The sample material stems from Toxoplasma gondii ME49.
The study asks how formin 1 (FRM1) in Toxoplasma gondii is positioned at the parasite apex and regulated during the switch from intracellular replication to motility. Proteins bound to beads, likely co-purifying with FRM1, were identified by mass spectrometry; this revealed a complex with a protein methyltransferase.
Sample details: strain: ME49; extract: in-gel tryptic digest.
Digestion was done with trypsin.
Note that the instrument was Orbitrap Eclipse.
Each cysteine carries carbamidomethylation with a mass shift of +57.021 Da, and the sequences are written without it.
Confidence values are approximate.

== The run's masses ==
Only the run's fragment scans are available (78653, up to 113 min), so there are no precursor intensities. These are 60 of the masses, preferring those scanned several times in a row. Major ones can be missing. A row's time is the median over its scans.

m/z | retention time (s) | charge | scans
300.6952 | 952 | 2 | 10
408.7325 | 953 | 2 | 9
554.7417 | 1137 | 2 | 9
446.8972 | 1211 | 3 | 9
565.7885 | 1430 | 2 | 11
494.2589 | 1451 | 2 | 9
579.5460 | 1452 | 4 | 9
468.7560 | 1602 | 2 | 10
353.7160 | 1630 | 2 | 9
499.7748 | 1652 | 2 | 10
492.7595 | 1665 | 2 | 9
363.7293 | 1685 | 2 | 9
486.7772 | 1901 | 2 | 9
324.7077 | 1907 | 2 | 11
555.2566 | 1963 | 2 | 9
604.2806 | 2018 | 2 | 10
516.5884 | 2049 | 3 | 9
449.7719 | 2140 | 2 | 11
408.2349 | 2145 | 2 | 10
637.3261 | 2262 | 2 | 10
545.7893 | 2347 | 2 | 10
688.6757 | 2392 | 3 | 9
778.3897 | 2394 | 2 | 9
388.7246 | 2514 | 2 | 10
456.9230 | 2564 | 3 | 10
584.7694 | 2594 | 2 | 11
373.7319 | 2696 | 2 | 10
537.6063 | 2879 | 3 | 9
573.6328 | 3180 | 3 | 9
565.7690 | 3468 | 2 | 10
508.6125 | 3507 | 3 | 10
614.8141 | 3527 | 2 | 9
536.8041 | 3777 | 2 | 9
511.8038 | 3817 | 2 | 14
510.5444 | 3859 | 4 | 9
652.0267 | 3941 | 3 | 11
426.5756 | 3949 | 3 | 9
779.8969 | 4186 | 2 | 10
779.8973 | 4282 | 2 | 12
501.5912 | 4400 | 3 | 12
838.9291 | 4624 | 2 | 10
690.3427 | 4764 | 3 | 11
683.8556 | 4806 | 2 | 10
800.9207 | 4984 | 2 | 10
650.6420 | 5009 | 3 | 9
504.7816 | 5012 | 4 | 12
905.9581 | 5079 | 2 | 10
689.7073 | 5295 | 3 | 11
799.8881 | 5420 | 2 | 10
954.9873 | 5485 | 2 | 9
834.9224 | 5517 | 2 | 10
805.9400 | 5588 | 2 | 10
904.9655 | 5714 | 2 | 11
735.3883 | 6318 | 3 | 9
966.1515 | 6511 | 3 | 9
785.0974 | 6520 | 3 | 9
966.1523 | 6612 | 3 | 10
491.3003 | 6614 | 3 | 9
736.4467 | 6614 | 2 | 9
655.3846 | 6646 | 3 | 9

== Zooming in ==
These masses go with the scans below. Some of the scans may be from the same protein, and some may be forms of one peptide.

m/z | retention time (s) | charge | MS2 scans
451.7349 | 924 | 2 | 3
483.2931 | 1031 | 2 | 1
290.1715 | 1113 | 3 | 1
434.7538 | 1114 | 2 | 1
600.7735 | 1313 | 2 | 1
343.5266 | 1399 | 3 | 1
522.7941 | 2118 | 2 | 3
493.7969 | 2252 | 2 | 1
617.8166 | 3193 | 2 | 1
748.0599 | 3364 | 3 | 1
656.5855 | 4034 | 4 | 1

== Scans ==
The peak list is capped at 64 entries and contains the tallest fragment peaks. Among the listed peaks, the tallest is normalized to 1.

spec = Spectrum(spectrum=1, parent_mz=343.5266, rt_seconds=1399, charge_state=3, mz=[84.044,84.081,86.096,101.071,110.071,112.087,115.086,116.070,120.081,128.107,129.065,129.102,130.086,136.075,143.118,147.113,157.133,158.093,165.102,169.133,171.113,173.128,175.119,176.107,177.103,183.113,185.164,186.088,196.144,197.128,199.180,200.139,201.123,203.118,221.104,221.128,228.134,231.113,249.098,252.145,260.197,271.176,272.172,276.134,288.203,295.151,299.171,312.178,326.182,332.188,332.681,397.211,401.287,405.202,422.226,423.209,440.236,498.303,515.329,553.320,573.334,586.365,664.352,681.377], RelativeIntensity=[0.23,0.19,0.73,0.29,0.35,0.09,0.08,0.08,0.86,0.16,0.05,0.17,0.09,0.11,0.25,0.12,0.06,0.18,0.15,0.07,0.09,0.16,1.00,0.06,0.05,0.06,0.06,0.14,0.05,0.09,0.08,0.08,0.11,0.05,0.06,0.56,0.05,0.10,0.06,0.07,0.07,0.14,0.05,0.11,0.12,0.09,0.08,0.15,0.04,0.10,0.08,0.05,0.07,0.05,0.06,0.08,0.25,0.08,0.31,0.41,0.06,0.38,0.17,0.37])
Peptide call: VTFQIQHR (confidence 99%)
Protein: EF hand domain-containing protein (TGME49_216620, A0A125YJZ8)
What each peak is: 175.119 y1 | 120.081 Imm-F | 86.096 Imm-L/I | 553.320 y4 | 681.377 y5 | 110.071 Imm-H | 101.071 Imm-Q | 440.236 y3 | 84.044 Imm-Q-NH3 | 158.093 y1-NH3 | 664.352 y5-NH3 | 173.128 a2 | 312.178 y2 | 201.123 b2 | 276.134 FQ internal | 295.151 y2-NH3 | 112.087 Imm-R-NH3 | 332.681 y5-NH3^2+ | 423.209 y3-NH3 | 183.113 b2-H2O | 422.226 y3-H2O

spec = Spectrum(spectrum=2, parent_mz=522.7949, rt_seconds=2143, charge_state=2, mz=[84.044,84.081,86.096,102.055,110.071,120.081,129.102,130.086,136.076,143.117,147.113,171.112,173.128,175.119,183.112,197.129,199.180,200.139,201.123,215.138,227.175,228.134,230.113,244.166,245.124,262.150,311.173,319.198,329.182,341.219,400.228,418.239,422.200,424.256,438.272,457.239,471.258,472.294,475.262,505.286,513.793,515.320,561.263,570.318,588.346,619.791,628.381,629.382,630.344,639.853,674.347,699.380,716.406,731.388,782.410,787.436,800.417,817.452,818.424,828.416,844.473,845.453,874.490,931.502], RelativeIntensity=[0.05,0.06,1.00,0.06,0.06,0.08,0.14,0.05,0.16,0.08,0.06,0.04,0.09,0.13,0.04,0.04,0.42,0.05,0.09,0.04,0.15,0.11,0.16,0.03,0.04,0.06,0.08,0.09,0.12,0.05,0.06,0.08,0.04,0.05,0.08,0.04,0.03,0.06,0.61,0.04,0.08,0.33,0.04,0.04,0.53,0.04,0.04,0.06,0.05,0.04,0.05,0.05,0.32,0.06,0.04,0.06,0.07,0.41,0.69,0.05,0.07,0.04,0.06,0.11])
Peptide call: GGITQLGGVSR (confidence 99%)
Protein: EF hand domain-containing protein (TGME49_216620, A0A125YJZ8)
What each peak is: 86.096 Imm-L/I | 475.262 y5 | 588.346 y6 | 817.452 y8 | 716.406 y7 | 230.113 TQ internal | 175.119 y1 | 329.182 b4 | 228.134 b3 | 143.117 GI-CO internal | 311.173 b4-H2O | 418.239 y4 | 513.793 p-H2O^2+ | 400.228 y4-H2O | 262.150 y2 | 84.044 Imm-Q-NH3 | 200.139 a3 | 699.380 y7-NH3 | 171.112 GI internal | 215.138 IT internal | 245.124 y2-NH3 | 457.239 b5 | 197.129 IT-H2O internal | 570.318 b6

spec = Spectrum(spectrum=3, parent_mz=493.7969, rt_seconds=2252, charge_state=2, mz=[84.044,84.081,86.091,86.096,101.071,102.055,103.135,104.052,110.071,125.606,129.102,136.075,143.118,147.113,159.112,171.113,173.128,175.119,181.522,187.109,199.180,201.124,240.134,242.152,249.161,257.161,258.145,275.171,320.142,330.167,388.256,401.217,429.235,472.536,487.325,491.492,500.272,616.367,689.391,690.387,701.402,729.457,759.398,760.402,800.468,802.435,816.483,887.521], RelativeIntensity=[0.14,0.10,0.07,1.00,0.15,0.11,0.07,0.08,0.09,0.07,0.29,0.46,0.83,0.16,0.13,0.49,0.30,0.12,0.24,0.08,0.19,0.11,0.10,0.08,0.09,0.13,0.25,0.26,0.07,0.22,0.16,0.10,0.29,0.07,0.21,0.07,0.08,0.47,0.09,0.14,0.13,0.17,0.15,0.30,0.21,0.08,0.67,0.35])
Peptide call: VASIEVIQK (confidence 99%)
Protein: EF hand domain-containing protein (TGME49_216620, A0A125YJZ8)
What each peak is: 86.096 Imm-L/I | 143.118 a2 | 816.483 y7 | 171.113 b2 | 616.367 y5 | 887.521 y8 | 173.128 SI-CO internal | 429.235 SIEV internal | 129.102 y1-H2O | 275.171 y2 | 258.145 b3 | 330.167 SIE internal | 487.325 y4 | 729.457 y6 | 388.256 y3 | 147.113 y1 | 101.071 Imm-Q | 84.044 Imm-E-H2O | 257.161 y2-H2O | 102.055 Imm-E | 201.124 SI internal | 240.134 b3-H2O | 84.081 Imm-K-NH3 | 242.152 IQ internal | 500.272 b5

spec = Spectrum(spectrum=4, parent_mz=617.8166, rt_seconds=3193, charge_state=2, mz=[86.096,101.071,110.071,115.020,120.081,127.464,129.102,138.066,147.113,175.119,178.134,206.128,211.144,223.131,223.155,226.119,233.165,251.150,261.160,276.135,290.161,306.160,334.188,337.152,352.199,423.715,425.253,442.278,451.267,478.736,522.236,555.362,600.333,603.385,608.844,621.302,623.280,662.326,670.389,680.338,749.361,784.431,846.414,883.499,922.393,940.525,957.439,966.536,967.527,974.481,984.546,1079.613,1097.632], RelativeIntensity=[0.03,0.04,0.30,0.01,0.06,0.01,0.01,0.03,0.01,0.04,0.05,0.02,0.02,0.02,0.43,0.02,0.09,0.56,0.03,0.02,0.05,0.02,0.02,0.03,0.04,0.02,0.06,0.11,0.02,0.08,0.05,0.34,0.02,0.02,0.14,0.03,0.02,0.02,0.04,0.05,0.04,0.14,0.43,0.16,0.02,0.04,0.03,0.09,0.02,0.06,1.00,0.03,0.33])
Peptide call: LFQPQVSEMR (confidence 99%)
Protein: EF hand domain-containing protein (TGME49_216620, A0A125YJZ8)
What each peak is: 846.414 y7 | 233.165 a2 | 478.736 y8-H2O^2+ | 974.481 y8 | 120.081 Imm-F | 522.236 y4 | 101.071 Imm-Q | 175.119 y1 | 749.361 y6 | 957.439 y8-NH3 | 261.160 b2 | 621.302 y5 | 86.096 Imm-L/I | 306.160 y2 | 423.715 y7^2+
Likely co-fragmented peptide: HLTVNDLPLGR [z=2] - 251.150 b2 | 352.199 b3 | 442.278 y4 | 451.267 b4 | 555.362 y5 | 670.389 y6 | 680.338 b6 | 784.431 y7 | 883.499 y8 | 984.546 y9 | 1097.632 y10

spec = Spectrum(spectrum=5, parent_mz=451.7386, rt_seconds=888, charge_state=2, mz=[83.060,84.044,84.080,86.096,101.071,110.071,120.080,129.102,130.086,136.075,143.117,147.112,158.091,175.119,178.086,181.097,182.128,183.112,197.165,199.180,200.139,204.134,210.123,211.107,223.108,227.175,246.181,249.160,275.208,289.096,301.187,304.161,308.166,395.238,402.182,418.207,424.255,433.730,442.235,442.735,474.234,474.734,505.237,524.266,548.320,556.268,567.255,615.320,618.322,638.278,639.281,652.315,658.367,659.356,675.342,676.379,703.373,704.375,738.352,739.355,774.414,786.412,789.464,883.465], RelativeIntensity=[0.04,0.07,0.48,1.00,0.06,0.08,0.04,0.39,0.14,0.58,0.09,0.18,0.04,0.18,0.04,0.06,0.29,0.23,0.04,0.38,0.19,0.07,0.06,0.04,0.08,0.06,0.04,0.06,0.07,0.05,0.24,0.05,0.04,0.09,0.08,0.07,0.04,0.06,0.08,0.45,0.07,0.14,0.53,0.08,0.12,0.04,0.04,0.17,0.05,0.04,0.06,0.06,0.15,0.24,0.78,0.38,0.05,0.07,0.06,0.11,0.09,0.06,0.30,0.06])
Peptide call: QVGLSNER (confidence 99%)
Protein: EF hand domain-containing protein (TGME49_216620, A0A125YJZ8)
What each peak is: 86.096 Imm-L/I | 675.342 y6 | 505.237 y4 | 442.735 p-H2O^2+ | 200.139 a2 | 175.119 y1 | 774.414 y7 | 84.044 Imm-E-H2O | 418.207 y3 | 101.071 a1 | 210.123 b2-H2O | 618.322 y5 | 304.161 y2 | 211.107 b2-NH3 | 158.091 y1-NH3

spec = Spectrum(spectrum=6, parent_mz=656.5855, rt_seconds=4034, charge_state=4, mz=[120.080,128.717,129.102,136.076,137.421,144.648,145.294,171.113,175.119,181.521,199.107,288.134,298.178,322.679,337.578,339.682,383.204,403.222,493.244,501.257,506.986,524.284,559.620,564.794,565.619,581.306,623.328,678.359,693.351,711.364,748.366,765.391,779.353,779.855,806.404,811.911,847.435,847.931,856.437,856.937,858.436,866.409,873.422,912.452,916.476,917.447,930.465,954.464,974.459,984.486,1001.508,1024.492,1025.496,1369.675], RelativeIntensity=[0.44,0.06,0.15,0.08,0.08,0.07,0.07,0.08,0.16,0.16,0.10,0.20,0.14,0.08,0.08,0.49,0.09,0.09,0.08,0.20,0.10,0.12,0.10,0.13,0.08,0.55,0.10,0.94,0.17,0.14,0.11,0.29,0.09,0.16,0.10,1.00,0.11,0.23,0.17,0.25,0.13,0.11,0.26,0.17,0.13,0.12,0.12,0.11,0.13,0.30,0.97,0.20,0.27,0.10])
Peptide call: KFRPDLEDPRPCVTFSPGSYVR (confidence 90%)
Protein: EF hand domain-containing protein (TGME49_216620, A0A125YJZ8)
What each peak is: 811.911 y14^2+ | 1001.508 b8 | 678.359 y6 | 581.306 y5 | 339.682 y6^2+ | 120.080 Imm-F | 984.486 b8-NH3 | 765.391 y7 | 856.937 b14^2+ isotope | 847.931 b14-NH3^2+ | 501.257 b8^2+ | 856.437 b14^2+ | 912.452 y8 | 175.119 y1 | 711.364 PRPCVT internal | 524.284 y4 | 748.366 y7-NH3 | 847.435 b14-H2O^2+ | 1369.675 y12 | 383.204 y7^2+ | 322.679 b5^2+ | 136.076 Imm-Y

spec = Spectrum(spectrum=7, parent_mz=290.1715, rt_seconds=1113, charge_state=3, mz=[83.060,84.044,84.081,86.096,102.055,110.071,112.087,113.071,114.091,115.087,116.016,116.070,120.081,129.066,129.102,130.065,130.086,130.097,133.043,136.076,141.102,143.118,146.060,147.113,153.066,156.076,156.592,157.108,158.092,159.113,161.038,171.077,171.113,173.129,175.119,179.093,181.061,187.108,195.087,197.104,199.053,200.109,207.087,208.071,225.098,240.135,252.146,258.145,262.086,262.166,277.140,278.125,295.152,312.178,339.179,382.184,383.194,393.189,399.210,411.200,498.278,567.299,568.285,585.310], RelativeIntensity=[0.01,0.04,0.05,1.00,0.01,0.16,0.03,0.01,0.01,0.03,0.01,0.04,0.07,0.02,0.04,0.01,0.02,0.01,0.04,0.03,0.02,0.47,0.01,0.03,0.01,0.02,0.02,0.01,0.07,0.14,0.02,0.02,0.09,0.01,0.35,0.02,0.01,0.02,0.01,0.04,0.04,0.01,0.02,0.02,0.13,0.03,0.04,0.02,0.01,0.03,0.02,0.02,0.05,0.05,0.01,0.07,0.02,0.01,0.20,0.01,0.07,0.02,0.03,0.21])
Peptide call: LGLSVSHR (confidence 99%)
Protein: EF hand domain-containing protein (TGME49_216620, A0A125YJZ8)
What each peak is: 86.096 Imm-L/I | 143.118 a2 | 175.119 y1 | 585.310 y5 | 399.210 y3 | 110.071 Imm-H | 159.113 SV-CO internal | 225.098 SH internal | 171.113 b2 | 382.184 y3-NH3 | 498.278 y4 | 158.092 y1-NH3 | 312.178 y2 | 295.152 y2-NH3 | 197.104 SH-CO internal | 112.087 Imm-R-NH3 | 568.285 y5-NH3 | 240.135 GLS-H2O internal | 187.108 SV internal | 258.145 GLS internal | 567.299 y5-H2O | 207.087 SH-H2O internal | 156.592 y2^2+ | 411.200 SVSH internal | 200.109 y3^2+ | 157.108 y1-H2O

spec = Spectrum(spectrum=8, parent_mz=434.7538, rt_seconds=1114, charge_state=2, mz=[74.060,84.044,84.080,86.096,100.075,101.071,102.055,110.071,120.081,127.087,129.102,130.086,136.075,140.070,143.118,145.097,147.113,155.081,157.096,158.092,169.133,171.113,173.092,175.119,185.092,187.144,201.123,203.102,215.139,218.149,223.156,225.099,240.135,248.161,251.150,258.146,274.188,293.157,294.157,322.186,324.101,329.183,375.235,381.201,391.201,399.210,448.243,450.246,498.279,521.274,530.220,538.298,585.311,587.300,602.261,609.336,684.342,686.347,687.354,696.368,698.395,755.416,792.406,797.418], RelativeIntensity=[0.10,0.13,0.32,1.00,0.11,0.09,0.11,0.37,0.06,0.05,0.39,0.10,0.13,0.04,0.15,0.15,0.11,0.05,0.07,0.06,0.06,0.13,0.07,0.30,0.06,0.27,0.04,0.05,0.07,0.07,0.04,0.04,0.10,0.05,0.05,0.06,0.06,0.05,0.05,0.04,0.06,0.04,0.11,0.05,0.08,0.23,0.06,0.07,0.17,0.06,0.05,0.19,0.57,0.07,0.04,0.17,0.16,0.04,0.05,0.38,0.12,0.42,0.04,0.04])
The same neutral mass as scan 7, at another charge and at about the same time. The peaks in common include that scan's b2, y1, y3, y4 and y5.
Peptide call: LGLSVSHR (confidence 99%)
Protein: EF hand domain-containing protein (TGME49_216620, A0A125YJZ8)
What each peak is: 86.096 Imm-L/I | 585.311 y5 | 755.416 y7 | 110.071 Imm-H | 175.119 y1 | 399.210 y3 | 498.279 y4 | 143.118 a2 | 171.113 b2 | 698.395 y6 | 240.135 GLS-H2O internal | 258.146 GLS internal | 158.092 y1-NH3 | 293.157 y5^2+ | 381.201 y3-H2O | 201.123 LS internal | 225.099 SH internal

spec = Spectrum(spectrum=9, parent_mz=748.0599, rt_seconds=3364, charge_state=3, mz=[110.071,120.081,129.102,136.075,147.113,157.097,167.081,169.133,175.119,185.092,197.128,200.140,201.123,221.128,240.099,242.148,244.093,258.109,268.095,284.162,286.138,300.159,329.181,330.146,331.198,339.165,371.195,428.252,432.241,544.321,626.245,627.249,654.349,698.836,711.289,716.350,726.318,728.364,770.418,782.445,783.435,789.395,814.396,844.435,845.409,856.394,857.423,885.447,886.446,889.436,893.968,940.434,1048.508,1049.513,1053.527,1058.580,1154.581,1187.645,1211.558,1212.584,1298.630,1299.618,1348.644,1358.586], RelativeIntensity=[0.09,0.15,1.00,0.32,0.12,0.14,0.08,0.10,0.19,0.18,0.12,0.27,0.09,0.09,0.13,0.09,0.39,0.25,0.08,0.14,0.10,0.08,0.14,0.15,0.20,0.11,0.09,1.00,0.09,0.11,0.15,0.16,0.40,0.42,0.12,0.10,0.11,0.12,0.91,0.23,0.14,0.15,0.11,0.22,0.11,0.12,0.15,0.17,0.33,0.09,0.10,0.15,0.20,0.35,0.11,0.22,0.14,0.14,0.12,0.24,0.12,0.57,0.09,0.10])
Peptide call: AKEQVEELQEYIKPEPPSK (confidence 99%)
Protein: EF hand domain-containing protein (TGME49_216620, A0A125YJZ8)
What each peak is: 428.252 y4 | 129.102 y1-H2O | 770.418 y13-H2O^2+ | 654.349 y6 | 136.075 Imm-Y | 200.140 b2 | 782.445 y7 | 1058.580 y9 | 331.198 y3 | 1187.645 y10 | 329.181 b3 | 157.097 y3-H2O^2+ | 147.113 y1 | 814.396 b7 | 371.195 ELQ internal
Likely co-fragmented peptide: VPSYYDPEIGGAAR [z=2] - 175.119 y1 | 197.128 b2 | 284.162 b3 | 544.321 y6 | 885.447 y9 | 1048.508 y10

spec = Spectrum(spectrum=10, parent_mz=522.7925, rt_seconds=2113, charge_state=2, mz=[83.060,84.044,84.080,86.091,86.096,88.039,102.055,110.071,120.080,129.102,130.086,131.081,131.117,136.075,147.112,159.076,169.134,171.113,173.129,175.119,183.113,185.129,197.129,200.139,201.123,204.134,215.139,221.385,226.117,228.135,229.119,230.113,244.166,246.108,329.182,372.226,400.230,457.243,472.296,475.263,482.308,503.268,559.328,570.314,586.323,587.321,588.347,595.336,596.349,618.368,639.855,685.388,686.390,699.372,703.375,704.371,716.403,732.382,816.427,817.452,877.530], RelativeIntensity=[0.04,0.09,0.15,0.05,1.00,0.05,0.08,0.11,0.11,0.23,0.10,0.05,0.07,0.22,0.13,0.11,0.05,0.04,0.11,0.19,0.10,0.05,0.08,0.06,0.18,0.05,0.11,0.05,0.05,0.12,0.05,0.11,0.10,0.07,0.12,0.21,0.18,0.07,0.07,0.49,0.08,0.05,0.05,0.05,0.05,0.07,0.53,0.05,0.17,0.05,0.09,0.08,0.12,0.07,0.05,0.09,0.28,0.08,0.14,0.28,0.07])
Same precursor as scan 2. The peaks in common include that scan's b3, b4, b5, y1, y5, y6, y7 and y8.
Peptide call: GGITQLGGVSR (confidence 99%)
Protein: EF hand domain-containing protein (TGME49_216620, A0A125YJZ8)
What each peak is: 86.096 Imm-L/I | 588.347 y6 | 475.263 y5 | 716.403 y7 | 817.452 y8 | 175.119 y1 | 400.230 y4-H2O | 329.182 b4 | 228.135 b3 | 230.113 TQ internal | 215.139 IT internal | 84.044 Imm-Q-NH3 | 197.129 IT-H2O internal | 699.372 y7-NH3 | 457.243 b5 | 200.139 a3 | 171.113 GI internal

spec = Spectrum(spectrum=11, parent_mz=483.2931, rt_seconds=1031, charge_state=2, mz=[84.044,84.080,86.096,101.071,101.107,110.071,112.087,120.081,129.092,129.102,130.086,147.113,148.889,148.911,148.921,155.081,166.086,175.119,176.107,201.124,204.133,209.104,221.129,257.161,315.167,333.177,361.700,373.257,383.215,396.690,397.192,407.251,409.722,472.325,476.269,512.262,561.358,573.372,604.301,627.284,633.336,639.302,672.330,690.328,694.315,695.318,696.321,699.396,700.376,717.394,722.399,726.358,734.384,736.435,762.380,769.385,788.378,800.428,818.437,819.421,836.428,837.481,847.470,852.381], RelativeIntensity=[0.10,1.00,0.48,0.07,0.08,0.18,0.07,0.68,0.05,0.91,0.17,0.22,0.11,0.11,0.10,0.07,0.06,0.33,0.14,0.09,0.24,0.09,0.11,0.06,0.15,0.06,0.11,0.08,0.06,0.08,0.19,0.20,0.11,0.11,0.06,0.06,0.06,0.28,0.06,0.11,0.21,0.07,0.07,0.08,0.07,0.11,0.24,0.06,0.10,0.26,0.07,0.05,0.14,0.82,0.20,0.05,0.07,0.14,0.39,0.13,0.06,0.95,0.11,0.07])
Peptide call: KTYTVVVR (confidence 99%)
Protein: EF hand domain-containing protein (TGME49_216620, A0A125YJZ8)
What each peak is: 84.080 Imm-K-NH3 | 837.481 y7 | 736.435 y6 | 175.119 y1 | 573.372 y5 | 472.325 y4 | 373.257 y3 | 101.107 a1 | 112.087 Imm-R-NH3 | 257.161 y2-NH3

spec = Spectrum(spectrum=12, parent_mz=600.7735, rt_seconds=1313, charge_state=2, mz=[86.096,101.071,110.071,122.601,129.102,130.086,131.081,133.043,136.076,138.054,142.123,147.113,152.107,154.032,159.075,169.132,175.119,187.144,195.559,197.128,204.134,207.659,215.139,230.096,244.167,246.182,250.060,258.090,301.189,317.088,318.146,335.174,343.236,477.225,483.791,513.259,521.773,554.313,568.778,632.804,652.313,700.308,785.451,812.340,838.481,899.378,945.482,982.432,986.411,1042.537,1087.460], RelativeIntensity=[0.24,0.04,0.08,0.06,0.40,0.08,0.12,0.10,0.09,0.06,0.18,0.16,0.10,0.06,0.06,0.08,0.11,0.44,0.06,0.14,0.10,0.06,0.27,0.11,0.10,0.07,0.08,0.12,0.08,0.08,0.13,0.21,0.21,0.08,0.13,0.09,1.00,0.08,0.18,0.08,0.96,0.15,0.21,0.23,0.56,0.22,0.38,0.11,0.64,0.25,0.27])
Peptide call: LTSSCPGYMGK (confidence 99%)
Protein: EF hand domain-containing protein (TGME49_216620, A0A125YJZ8)
What each peak is: 652.313 y6 | 986.411 y9 | 187.144 a2 | 129.102 y1-H2O | 215.139 b2 | 1087.460 y10 | 86.096 Imm-L/I | 812.340 y7 | 899.378 y8 | 335.174 y3 | 147.113 y1 | 197.128 b2-H2O | 318.146 y3-NH3 | 258.090 CP internal | 230.096 CP-CO internal | 133.043 Imm-C(cam) | 204.134 y2 | 136.076 Imm-Y | 130.086 y1-NH3

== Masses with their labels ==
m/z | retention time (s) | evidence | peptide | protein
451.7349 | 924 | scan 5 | QVGLSNER | EF hand domain-containing protein (A0A125YJZ8)
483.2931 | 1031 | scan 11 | KTYTVVVR | EF hand domain-containing protein (A0A125YJZ8)
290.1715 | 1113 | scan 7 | LGLSVSHR | EF hand domain-containing protein (A0A125YJZ8)
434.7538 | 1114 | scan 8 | LGLSVSHR | EF hand domain-containing protein (A0A125YJZ8)
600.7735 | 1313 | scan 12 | LTSSCPGYMGK | EF hand domain-containing protein (A0A125YJZ8)
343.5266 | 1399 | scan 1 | VTFQIQHR | EF hand domain-containing protein (A0A125YJZ8)
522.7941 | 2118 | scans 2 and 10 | GGITQLGGVSR | EF hand domain-containing protein (A0A125YJZ8)
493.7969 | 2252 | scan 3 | VASIEVIQK | EF hand domain-containing protein (A0A125YJZ8)
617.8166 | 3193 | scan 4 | LFQPQVSEMR | EF hand domain-containing protein (A0A125YJZ8)
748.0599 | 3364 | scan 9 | AKEQVEELQEYIKPEPPSK | EF hand domain-containing protein (A0A125YJZ8)
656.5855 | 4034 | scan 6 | KFRPDLEDPRPCVTFSPGSYVR | EF hand domain-containing protein (A0A125YJZ8)

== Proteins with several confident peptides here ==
- Scans 1, 2, 3, 4, 5, 6, 7, 8, 9, 10, 11 and 12: 10 peptides of EF hand domain-containing protein (TGME49_216620, A0A125YJZ8). These scans cover residues 3018-3028, 3041-3050, 3065-3075, 3121-3128, 3258-3266, 3392-3399, 3478-3496, 3510-3531, 3639-3646 and 3656-3663 of its 3700 residues.